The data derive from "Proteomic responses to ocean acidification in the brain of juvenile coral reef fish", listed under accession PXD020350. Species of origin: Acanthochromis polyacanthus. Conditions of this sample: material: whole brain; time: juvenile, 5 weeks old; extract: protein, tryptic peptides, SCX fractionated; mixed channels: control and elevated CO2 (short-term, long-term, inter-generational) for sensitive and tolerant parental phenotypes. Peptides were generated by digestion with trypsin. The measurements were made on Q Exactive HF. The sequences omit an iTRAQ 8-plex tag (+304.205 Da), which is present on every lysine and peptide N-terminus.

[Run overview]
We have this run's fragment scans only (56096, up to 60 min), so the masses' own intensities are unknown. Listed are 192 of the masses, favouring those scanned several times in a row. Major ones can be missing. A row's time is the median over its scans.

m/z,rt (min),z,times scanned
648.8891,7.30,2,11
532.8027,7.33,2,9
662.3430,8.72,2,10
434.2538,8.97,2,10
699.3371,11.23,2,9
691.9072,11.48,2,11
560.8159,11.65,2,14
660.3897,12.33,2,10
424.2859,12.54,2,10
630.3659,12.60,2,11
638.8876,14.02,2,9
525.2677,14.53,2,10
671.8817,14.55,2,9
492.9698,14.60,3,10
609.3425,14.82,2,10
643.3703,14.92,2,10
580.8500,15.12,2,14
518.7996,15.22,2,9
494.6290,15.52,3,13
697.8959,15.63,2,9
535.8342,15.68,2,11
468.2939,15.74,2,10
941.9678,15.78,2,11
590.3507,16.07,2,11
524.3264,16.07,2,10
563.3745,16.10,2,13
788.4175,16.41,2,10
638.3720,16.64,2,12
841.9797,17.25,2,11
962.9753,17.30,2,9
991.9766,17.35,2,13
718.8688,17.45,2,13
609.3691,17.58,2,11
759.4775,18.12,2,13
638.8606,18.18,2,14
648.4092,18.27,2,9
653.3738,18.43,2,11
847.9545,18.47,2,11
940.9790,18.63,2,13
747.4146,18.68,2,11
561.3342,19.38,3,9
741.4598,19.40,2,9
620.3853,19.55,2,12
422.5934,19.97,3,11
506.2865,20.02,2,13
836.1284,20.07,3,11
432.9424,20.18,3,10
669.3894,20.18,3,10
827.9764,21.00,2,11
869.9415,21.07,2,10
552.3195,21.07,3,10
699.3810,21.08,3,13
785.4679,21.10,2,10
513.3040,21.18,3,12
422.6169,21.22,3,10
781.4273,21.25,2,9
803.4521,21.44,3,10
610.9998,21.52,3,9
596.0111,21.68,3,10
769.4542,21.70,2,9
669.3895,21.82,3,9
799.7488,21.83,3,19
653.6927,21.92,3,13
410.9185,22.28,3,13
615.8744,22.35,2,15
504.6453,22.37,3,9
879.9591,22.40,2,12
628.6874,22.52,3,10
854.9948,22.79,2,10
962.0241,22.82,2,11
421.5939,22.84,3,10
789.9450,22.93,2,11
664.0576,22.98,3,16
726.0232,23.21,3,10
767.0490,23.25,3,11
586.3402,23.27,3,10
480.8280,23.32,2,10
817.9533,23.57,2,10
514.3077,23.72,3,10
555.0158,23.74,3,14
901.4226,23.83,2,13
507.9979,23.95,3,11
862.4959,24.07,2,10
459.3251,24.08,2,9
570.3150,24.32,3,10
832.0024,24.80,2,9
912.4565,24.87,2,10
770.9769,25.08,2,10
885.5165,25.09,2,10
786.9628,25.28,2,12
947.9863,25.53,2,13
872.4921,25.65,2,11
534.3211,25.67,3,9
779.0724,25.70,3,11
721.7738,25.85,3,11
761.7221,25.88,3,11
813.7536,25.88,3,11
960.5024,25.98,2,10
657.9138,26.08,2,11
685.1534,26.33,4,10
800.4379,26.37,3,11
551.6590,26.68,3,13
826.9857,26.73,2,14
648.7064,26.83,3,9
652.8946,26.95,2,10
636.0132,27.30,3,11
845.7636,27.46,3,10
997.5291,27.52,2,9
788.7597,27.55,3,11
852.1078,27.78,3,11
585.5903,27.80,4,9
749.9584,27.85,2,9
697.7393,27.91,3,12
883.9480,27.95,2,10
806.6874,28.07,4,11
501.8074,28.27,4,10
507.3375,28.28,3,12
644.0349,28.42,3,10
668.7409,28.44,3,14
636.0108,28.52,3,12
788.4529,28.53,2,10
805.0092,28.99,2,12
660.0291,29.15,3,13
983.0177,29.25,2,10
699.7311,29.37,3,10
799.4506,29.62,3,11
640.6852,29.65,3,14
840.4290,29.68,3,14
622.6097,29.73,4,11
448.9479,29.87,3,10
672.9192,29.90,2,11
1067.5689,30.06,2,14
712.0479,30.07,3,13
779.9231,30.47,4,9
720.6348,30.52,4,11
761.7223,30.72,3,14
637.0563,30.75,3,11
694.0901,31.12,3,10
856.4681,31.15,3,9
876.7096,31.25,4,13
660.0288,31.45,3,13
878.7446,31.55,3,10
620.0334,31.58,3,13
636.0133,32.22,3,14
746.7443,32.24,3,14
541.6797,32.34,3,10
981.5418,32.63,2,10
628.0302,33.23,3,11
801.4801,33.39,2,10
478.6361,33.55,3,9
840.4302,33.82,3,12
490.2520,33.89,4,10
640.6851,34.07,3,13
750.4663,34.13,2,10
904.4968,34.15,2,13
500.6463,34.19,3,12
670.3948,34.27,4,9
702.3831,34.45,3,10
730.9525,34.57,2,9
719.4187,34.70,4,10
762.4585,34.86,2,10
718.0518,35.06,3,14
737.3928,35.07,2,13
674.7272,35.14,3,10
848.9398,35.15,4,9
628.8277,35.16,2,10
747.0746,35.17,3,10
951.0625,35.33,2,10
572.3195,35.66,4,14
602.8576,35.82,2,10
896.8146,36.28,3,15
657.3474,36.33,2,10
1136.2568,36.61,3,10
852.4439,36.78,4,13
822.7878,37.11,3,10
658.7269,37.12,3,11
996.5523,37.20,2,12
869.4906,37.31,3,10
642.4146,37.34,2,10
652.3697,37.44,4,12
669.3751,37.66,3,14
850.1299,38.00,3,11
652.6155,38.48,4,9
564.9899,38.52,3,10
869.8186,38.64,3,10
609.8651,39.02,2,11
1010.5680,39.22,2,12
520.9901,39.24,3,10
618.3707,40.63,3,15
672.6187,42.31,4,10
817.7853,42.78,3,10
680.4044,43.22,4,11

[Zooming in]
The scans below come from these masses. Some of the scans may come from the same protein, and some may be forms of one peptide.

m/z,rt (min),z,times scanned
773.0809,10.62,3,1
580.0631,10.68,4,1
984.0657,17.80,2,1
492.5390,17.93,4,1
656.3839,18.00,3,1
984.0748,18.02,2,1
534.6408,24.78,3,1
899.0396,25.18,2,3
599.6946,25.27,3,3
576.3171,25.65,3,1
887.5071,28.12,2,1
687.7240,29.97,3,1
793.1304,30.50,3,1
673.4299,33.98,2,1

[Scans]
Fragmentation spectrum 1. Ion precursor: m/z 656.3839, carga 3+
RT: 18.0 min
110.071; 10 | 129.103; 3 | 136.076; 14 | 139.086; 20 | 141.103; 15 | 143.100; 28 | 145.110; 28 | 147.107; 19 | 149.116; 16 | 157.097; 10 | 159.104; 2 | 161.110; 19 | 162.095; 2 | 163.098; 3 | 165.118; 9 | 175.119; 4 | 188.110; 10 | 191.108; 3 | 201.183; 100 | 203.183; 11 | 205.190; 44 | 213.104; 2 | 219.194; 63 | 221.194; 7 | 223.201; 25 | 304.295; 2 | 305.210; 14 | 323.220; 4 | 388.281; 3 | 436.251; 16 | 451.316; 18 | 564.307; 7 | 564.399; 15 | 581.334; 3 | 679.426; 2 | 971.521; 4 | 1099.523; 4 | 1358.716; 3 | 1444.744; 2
First choice: MQKYEDIK
P(correct): 90%
Annotated peaks:
ion	m/z
y1	451.316
b1	436.251
y2	564.399
immonium Y	136.076
whole tag	305.210
b2	564.307
y5	971.521
y3	679.426

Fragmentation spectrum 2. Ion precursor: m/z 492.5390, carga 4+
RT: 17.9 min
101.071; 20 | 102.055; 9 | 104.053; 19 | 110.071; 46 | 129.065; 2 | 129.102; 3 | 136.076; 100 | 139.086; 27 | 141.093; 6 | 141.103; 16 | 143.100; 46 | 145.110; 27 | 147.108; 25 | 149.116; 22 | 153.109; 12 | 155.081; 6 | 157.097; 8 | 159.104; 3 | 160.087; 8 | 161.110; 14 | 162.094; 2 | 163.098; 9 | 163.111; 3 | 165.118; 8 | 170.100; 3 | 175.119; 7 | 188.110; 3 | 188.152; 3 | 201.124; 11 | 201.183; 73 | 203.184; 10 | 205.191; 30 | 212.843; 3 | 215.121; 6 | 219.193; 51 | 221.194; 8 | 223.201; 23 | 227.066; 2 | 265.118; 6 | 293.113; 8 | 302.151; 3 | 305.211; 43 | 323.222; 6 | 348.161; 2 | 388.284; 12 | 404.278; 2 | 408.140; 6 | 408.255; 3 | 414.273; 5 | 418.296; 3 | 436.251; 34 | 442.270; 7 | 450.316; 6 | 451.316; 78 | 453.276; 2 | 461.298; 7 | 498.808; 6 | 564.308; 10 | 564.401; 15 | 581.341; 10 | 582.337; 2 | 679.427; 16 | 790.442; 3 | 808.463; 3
Same neutral mass as scan 1, in a different charge state and at about the same time. Shared peaks include scan 1's b1, b2, y1, y2 and y3.
First choice: MQKYEDIK
P(correct): 99%
Annotated peaks:
ion	m/z
immonium Y	136.076
y1	451.316
whole tag	305.211
b1	436.251
immonium Q	101.071
immonium M	104.053
y3	679.427
y2	564.401
b2	564.308
immonium E	102.055
b3(2+)	498.808
internal YED	408.140
y4	808.463
a1	408.255

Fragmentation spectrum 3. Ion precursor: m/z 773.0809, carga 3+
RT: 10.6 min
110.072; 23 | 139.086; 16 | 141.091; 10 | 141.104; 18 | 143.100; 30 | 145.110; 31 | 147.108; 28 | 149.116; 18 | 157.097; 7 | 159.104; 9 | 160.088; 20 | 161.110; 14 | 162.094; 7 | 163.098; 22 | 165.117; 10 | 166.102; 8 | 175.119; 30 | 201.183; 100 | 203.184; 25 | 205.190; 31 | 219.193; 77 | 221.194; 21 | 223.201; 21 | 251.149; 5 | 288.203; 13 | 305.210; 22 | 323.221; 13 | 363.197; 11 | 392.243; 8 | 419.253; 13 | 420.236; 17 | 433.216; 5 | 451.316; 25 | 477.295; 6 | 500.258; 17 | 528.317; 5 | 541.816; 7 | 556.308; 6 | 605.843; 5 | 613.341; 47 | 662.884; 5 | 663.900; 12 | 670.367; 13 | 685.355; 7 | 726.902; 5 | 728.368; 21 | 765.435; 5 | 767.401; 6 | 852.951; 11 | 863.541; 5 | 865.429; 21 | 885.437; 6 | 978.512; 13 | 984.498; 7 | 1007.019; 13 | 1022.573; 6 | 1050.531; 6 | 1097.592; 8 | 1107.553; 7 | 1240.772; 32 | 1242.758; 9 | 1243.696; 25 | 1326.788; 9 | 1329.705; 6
First choice: SKEEQELHDIHSTR
P(correct): 99%
Annotated peaks:
ion	m/z
y5	613.341
y1	175.119
immonium H	110.072
whole tag	305.210
y7	865.429
y6	728.368
y4	500.258
y8	978.512
b6(2+)	670.367
b9(2+)	852.951
y3	363.197
b1	392.243
b4(2+)	541.816
y9	1107.553
prec-NH3(3+)	767.401
b3(2+)	477.295
y7(2+)	433.216
b5(2+)	605.843
b7(2+)	726.902

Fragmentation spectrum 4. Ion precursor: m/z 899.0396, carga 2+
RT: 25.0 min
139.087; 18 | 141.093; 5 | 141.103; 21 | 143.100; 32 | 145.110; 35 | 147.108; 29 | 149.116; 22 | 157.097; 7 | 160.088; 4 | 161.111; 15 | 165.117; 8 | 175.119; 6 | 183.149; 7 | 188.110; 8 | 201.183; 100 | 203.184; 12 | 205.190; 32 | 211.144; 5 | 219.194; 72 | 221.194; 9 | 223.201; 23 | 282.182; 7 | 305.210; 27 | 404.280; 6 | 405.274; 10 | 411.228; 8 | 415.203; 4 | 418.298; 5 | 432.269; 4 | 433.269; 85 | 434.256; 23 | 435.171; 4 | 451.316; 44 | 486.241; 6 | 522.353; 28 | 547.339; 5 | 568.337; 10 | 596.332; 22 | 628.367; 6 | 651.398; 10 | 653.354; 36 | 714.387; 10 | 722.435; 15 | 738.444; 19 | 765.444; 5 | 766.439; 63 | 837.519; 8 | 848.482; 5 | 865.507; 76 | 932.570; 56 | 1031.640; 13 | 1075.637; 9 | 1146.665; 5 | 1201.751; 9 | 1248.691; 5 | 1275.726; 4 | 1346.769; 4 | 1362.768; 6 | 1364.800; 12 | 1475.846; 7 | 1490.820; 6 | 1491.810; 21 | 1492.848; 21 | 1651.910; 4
First choice: QYGIVPIAEAK
P(correct): 99%
Annotated peaks:
ion	m/z
b1	433.269
b5	865.507
b4	766.439
y6	932.570
y1	451.316
b3	653.354
y2	522.353
whole tag	305.210
b2	596.332
a4	738.444
y4	722.435
y7	1031.640
y10	1364.800
a1	405.274
a2	568.337
y3	651.398
b7	1075.637
y9	1201.751
internal PIA	282.182
internal PI-CO	183.149
internal PI	211.144
b5-NH3	848.482
b8	1146.665
b10	1346.769
b9	1275.726

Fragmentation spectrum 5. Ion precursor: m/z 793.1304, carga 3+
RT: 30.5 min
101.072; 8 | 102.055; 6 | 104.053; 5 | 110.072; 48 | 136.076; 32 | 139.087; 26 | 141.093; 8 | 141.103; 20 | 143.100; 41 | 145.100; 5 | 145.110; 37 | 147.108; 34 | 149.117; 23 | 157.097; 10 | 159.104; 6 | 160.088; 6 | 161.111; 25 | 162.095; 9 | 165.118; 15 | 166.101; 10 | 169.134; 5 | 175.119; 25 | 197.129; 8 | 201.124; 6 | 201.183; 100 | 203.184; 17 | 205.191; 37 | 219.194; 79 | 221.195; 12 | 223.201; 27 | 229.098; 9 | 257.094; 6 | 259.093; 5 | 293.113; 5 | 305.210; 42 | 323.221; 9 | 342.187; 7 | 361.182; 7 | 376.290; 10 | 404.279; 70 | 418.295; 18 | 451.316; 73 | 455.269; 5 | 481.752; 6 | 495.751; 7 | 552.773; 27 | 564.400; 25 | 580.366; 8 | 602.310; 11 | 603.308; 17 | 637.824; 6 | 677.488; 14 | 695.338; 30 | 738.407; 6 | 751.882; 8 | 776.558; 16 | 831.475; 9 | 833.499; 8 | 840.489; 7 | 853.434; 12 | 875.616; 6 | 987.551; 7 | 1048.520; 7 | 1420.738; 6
First choice: GTMTTGHNVADLVVILK
P(correct): 99%
Annotated peaks:
ion	m/z
y1	451.316
immonium H	110.072
whole tag	305.210
b11(2+)	695.338
b8(2+)	552.773
y2	564.400
y4	776.558
y3	677.488
b6	853.434
b9(2+)	602.310
y13-NH3(2+)	833.499
b12(2+)	751.882
b7(2+)	495.751
b10(2+)	637.824
y5	875.616
immonium M	104.053

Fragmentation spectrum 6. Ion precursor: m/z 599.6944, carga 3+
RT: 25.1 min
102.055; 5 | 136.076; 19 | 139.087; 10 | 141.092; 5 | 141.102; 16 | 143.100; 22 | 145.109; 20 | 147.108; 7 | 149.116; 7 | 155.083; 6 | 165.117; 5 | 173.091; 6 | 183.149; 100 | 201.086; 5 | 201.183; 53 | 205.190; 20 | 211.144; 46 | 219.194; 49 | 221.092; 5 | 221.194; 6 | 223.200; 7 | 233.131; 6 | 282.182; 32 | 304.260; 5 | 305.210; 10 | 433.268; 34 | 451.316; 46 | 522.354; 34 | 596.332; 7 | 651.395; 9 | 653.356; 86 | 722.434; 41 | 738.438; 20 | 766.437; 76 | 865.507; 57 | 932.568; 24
Same neutral mass as scan 4, in a different charge state and at about the same time. Shared peaks include scan 4's b3, b4, b5, y1, y2, y3, y4 and y6.
First choice: QYGIVPIAEAK
P(correct): 99%
Annotated peaks:
ion	m/z
internal PI-CO	183.149
b3	653.356
b4	766.437
b5	865.507
y1	451.316
internal PI	211.144
y4	722.434
y2	522.354
b1	433.268
internal PIA	282.182
y6	932.568
a4	738.438
immonium Y	136.076
whole tag	305.210
y3	651.395
b2	596.332
internal AE-CO	173.091
internal AE	201.086
immonium E	102.055
internal YG	221.092

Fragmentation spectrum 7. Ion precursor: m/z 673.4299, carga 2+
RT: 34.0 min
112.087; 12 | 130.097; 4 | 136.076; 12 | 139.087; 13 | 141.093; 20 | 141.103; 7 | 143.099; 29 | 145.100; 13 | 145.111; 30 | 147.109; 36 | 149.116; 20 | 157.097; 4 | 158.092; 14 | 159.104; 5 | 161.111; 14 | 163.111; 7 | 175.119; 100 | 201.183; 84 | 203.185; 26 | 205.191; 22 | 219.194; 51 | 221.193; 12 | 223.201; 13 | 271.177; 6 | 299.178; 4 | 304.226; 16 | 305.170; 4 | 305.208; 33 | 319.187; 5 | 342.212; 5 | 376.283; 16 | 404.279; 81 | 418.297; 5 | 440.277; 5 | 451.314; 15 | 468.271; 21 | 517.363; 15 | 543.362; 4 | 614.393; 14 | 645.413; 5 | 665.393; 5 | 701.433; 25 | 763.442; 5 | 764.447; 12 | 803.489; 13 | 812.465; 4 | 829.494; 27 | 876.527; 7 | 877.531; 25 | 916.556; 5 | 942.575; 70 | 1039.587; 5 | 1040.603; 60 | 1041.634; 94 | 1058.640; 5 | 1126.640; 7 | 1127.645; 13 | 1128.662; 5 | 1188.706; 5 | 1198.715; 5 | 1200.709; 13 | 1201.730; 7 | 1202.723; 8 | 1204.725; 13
First choice: VLQSALAAIR
P(correct): 90%
Annotated peaks:
ion	m/z
y1	175.119
b8-NH3	1041.634
b1	404.279
y9	942.575
y8	829.494
y7	701.433
a1	376.283
b2	517.363
y1-NH3	158.092
y6	614.393
b5	803.489
immonium R-NH3	112.087
y2-NH3	271.177
b3	645.413
b8	1058.640
y3-NH3	342.212
y5	543.362
y8-NH3	812.465

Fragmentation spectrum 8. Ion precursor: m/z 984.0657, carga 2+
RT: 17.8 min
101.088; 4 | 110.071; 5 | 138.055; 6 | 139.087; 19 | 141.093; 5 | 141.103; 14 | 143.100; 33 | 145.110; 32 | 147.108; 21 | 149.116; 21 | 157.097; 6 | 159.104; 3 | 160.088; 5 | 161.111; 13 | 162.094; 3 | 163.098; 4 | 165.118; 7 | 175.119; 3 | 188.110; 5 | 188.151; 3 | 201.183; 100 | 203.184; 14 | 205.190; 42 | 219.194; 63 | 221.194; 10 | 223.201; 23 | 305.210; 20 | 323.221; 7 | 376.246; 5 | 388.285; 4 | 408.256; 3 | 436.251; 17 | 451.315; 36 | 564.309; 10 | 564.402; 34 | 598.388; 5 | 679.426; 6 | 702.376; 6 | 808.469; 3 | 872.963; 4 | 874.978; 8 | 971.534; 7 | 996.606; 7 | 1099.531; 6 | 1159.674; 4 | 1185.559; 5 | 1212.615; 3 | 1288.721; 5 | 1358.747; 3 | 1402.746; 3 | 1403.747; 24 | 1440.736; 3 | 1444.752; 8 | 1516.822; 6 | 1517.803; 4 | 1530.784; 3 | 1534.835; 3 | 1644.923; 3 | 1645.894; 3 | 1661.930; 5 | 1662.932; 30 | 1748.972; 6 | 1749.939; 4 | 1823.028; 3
Same neutral mass as scan 2, at another charge and at about the same time. The peaks in common include that scan's b1, b2, y1, y2, y3 and y4.
First choice: MQKYEDIK
P(correct): 90%
Annotated peaks:
ion	m/z
y1	451.315
y2	564.402
b6	1403.747
whole tag	305.210
b1	436.251
b2	564.309
b3	996.606
y5	971.534
y3	679.426
b7	1516.822
b6(2+)	702.376
b5	1288.721
b4	1159.674
a1	408.256
y4	808.469

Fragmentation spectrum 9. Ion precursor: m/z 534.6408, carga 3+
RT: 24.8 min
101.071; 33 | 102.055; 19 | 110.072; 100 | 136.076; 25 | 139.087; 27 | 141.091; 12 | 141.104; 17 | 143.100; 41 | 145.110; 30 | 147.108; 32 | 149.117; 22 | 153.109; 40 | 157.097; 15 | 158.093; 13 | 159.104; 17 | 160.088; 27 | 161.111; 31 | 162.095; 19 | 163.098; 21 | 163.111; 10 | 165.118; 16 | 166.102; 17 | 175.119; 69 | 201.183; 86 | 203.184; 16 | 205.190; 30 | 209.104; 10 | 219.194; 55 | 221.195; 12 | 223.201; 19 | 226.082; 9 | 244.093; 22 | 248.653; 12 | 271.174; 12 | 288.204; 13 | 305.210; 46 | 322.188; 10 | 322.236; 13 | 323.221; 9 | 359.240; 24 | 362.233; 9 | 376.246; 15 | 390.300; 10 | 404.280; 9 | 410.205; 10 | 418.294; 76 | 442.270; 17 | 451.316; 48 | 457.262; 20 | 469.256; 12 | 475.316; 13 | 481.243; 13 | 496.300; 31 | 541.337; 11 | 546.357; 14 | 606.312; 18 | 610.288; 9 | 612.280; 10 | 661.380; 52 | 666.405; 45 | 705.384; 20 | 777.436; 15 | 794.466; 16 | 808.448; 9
First choice: IQDFQGLHALR
P(correct): 99%
Annotated peaks:
ion	m/z
immonium H	110.072
b1	418.294
y1	175.119
b3	661.380
whole tag	305.210
y6	666.405
immonium Q	101.071
y4	496.300
y3	359.240
b10-H2O(2+)	705.384
y7	794.466
y7-NH3	777.436
b2	546.357
y2	288.204
y1-NH3	158.093
y2-NH3	271.174
y4(2+)	248.653
internal LHA	322.188
a1	390.300
b4	808.448

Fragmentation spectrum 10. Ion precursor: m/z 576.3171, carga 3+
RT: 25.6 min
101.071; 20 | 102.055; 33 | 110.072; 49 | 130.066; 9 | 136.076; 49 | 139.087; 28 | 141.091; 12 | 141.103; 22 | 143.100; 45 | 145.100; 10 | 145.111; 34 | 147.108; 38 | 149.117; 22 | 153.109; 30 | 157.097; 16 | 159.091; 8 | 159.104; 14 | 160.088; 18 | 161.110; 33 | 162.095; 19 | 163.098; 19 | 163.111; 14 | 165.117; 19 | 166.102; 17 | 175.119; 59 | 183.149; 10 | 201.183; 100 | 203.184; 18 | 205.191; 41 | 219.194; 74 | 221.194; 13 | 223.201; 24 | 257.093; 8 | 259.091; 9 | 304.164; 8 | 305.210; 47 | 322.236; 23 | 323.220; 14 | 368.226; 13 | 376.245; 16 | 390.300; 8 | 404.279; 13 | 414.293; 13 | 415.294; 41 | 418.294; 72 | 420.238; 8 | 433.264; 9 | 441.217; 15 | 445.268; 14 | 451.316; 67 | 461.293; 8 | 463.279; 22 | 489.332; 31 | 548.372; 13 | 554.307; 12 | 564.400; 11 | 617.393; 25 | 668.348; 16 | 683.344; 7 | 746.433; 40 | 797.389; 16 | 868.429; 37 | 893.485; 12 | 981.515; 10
First choice: LAQEIAENIHER
P(correct): 99%
Annotated peaks:
ion	m/z
b1	418.294
y1	175.119
immonium H	110.072
b4	746.433
y7	868.429
immonium E	102.055
b2	489.332
b3	617.393
immonium Q	101.071
y5	668.348
y6	797.389
y3	441.217
y4	554.307
y8	981.515
a1	390.300
y2	304.164

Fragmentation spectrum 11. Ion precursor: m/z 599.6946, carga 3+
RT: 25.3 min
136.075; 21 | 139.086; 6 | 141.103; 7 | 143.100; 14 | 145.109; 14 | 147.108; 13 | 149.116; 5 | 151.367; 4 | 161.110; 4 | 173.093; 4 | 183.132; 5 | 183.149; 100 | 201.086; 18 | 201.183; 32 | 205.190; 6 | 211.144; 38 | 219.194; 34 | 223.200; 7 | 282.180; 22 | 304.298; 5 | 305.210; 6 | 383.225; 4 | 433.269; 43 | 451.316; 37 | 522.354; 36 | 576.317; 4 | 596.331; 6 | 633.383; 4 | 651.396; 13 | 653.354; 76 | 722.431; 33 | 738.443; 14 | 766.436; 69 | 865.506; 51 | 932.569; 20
The same precursor as scan 6 and at about the same time. Recurring here: that scan's b3, b4, b5, y1, y2, y3, y4 and y6.
First choice: QYGIVPIAEAK
P(correct): 99%
Annotated peaks:
ion	m/z
internal PI-CO	183.149
b3	653.354
b4	766.436
b5	865.506
b1	433.269
internal PI	211.144
y1	451.316
y2	522.354
y4	722.431
internal PIA	282.180
immonium Y	136.075
y6	932.569
internal AE	201.086
a4	738.443
y3	651.396
b2	596.331
whole tag	305.210
y3-H2O	633.383
internal AE-CO	173.093

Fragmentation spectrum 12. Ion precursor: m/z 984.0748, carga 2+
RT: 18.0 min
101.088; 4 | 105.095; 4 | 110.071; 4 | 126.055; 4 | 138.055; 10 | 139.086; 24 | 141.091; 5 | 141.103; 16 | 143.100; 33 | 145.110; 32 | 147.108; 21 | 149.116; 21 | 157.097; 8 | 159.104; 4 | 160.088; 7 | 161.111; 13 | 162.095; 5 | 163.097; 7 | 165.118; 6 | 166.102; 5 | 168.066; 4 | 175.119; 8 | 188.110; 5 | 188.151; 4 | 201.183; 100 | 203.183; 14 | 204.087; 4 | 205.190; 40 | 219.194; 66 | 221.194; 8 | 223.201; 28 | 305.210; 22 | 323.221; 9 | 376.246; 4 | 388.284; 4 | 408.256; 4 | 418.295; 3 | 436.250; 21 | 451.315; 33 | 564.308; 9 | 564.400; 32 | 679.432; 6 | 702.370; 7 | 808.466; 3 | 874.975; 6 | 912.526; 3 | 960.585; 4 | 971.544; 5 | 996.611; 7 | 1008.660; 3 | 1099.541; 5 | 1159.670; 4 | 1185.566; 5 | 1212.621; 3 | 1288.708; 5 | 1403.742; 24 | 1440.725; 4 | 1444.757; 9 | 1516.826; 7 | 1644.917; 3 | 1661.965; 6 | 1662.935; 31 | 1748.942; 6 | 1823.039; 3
The same neutral mass as scan 1, at another charge and at about the same time. Shared peaks include that scan's b1, b2, y1, y2 and y3.
First choice: MQKYEDIK
P(correct): 99%
Annotated peaks:
ion	m/z
y1	451.315
y2	564.400
b6	1403.742
whole tag	305.210
b1	436.250
b2	564.308
b3	996.611
b6(2+)	702.370
b7	1516.826
y3	679.432
y5	971.544
b5	1288.708
b4	1159.670
a1	408.256
y4	808.466

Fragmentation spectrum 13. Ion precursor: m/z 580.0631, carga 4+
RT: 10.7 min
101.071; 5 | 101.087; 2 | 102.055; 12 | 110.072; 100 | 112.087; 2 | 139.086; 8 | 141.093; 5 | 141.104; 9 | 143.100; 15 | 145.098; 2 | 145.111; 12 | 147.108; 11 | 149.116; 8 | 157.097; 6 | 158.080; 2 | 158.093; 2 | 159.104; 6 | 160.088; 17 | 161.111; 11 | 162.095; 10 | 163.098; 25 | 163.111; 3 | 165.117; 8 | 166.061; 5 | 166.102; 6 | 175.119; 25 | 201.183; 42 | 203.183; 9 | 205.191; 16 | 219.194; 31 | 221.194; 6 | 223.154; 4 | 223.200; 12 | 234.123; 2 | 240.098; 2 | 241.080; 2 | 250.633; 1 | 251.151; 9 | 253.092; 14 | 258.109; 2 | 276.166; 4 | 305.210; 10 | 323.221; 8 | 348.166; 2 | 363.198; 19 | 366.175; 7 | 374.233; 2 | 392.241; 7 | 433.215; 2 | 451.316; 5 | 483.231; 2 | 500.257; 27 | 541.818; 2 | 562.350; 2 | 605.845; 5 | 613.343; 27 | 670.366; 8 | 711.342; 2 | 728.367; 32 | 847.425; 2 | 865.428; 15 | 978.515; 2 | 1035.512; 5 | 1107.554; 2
Same neutral mass as scan 3, in a different charge state and at about the same time. Shared peaks include scan 3's y3, y4, y5, y6, y7, y7(2+), y8 and y9.
First choice: SKEEQELHDIHSTR
P(correct): 99%
Annotated peaks:
ion	m/z
immonium H	110.072
y6	728.367
y5	613.343
y4	500.257
y1	175.119
y3	363.198
y7	865.428
internal HD	253.092
immonium E	102.055
whole tag	305.210
internal LH	251.151
b6(2+)	670.366
internal LHD	366.175
b1	392.241
b5(2+)	605.845
immonium Q	101.071
y2	276.166
internal LH-CO	223.154
y1-NH3	158.093
internal EQ-H2O	240.098
b4(2+)	541.818
y8	978.515
immonium R-NH3	112.087
internal EQ	258.109
y7(2+)	433.215
y9	1107.554
y4-NH3	483.231
internal KE	562.350
y6-NH3	711.342
y7-H2O	847.425
y4(2+)	250.633

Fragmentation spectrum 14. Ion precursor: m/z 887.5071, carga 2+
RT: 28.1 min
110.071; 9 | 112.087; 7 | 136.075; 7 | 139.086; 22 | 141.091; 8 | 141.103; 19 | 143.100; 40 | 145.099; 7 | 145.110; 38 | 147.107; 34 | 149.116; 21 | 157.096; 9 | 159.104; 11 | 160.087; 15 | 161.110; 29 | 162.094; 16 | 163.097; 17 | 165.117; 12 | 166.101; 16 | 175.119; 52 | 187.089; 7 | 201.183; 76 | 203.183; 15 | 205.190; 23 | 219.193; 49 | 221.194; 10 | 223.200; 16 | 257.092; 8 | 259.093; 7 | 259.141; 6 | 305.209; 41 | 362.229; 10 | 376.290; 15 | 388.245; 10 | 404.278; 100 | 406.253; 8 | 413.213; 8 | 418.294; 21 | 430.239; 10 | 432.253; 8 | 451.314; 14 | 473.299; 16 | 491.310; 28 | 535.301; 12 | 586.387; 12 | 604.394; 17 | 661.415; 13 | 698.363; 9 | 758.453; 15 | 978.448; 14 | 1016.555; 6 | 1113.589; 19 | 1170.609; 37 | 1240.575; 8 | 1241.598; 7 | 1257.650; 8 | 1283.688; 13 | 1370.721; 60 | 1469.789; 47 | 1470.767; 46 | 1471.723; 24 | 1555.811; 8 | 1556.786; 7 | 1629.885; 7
First choice: VSLGPEELNVGVTR
P(correct): 99%
Annotated peaks:
ion	m/z
b1	404.278
y13	1370.721
y1	175.119
whole tag	305.209
y11	1170.609
b2	491.310
y10	1113.589
b3	604.394
b2-H2O	473.299
a1	376.290
y7	758.453
b4	661.415
y12	1283.688
b3-H2O	586.387
y4	432.253
immonium R-NH3	112.087
y2-NH3	259.141
b7	1016.555

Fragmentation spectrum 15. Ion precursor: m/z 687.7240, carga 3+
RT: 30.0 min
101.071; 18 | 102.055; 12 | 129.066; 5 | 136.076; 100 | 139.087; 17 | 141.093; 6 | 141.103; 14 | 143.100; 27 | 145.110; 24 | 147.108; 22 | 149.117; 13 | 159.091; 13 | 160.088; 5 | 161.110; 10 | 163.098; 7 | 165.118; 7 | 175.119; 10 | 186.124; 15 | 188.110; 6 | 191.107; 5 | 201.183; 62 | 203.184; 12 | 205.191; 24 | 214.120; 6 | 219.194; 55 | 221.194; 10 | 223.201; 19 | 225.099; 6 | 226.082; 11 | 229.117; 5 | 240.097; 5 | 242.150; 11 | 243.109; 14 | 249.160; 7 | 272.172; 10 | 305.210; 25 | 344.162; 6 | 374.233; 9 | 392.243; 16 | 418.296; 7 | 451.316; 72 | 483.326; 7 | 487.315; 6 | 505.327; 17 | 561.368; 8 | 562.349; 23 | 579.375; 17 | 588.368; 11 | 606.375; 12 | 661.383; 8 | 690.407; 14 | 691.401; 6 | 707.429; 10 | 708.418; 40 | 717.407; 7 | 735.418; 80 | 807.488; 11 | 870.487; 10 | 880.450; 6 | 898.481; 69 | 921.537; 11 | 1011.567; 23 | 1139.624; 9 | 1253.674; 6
First choice: none found
Part of the spectrum fits: SLTEYLQNVEQK (3+), giving y1 451.316, b2 505.327, y2 579.375, b3 606.375, y3 708.418, b4 735.418, y4 807.488, b5 898.481, y5 921.537, b6 1011.567, b7 1139.624, b8 1253.674

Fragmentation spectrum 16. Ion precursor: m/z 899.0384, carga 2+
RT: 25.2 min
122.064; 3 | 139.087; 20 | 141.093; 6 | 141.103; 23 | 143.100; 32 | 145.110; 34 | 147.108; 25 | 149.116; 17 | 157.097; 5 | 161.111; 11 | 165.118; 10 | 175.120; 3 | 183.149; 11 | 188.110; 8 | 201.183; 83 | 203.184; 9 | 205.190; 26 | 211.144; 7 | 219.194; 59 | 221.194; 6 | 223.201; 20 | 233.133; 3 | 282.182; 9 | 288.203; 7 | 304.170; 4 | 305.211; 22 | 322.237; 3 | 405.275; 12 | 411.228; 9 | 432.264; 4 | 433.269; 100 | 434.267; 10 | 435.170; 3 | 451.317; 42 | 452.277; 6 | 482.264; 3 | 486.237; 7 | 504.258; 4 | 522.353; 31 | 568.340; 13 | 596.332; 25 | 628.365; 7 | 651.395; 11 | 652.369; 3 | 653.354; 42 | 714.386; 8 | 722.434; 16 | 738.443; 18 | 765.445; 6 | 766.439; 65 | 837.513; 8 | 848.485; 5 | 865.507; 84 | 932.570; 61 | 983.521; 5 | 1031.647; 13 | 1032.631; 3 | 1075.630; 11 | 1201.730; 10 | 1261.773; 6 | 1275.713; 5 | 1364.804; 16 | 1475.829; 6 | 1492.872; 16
Same neutral mass as scan 11, at another charge and at about the same time. Shared peaks include that scan's b3, b4, b5, y1, y2, y3, y4 and y6.
First choice: QYGIVPIAEAK
P(correct): 99%
Annotated peaks:
ion	m/z
b1	433.269
b5	865.507
b4	766.439
y6	932.570
b3	653.354
y1	451.317
y2	522.353
b2	596.332
whole tag	305.211
a4	738.443
y4	722.434
y10	1364.804
a2	568.340
y7	1031.647
a1	405.275
y3	651.395
internal PI-CO	183.149
b7	1075.630
y9	1201.730
internal PIA	282.182
a5	837.513
internal PI	211.144
b9	1275.713
b5-NH3	848.485

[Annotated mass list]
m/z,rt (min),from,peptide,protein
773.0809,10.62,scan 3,SKEEQELHDIHSTR,Glycoprotein M6Aa (A0A3Q1FR76)
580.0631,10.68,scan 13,SKEEQELHDIHSTR,Glycoprotein M6Aa (A0A3Q1FR76)
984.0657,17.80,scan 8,MQKYEDIK,Glycoprotein M6Aa (A0A3Q1FR76)
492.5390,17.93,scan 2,MQKYEDIK,Glycoprotein M6Aa (A0A3Q1FR76)
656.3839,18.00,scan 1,MQKYEDIK,Glycoprotein M6Aa (A0A3Q1FR76)
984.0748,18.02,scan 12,MQKYEDIK,Glycoprotein M6Aa (A0A3Q1FR76)
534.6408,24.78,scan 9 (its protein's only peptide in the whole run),IQDFQGLHALR,Ran GTPase-activating protein 1 (A0A3Q1F146) (rests on one peptide)
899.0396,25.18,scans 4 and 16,QYGIVPIAEAK,Glycoprotein M6Aa (A0A3Q1FR76)
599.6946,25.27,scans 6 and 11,QYGIVPIAEAK,Glycoprotein M6Aa (A0A3Q1FR76)
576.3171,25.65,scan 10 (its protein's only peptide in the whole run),LAQEIAENIHER,Syntaxin-8 (A0A3Q1GL14) (rests on one peptide)
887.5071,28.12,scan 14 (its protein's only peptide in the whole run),VSLGPEELNVGVTR,Synaptotagmin XII (A0A3Q1GHF4) (rests on one peptide)
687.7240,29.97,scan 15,unknown,-
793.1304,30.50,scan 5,GTMTTGHNVADLVVILK,Interleukin enhancer binding factor 2 (A0A3Q1EUL6)
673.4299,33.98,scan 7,VLQSALAAIR,Interleukin enhancer binding factor 2 (A0A3Q1EUL6)

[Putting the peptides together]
- Scans 1, 2, 3, 4, 6, 8, 11, 12, 13 and 16: 3 peptides of Glycoprotein M6Aa (A0A3Q1FR76). These scans cover residues 179-189 and 248-269 of its 278 residues.
- Scans 5 and 7: 2 peptides of Interleukin enhancer binding factor 2 (A0A3Q1EUL6). These scans cover residues 73-89 and 159-168 of its 349 residues.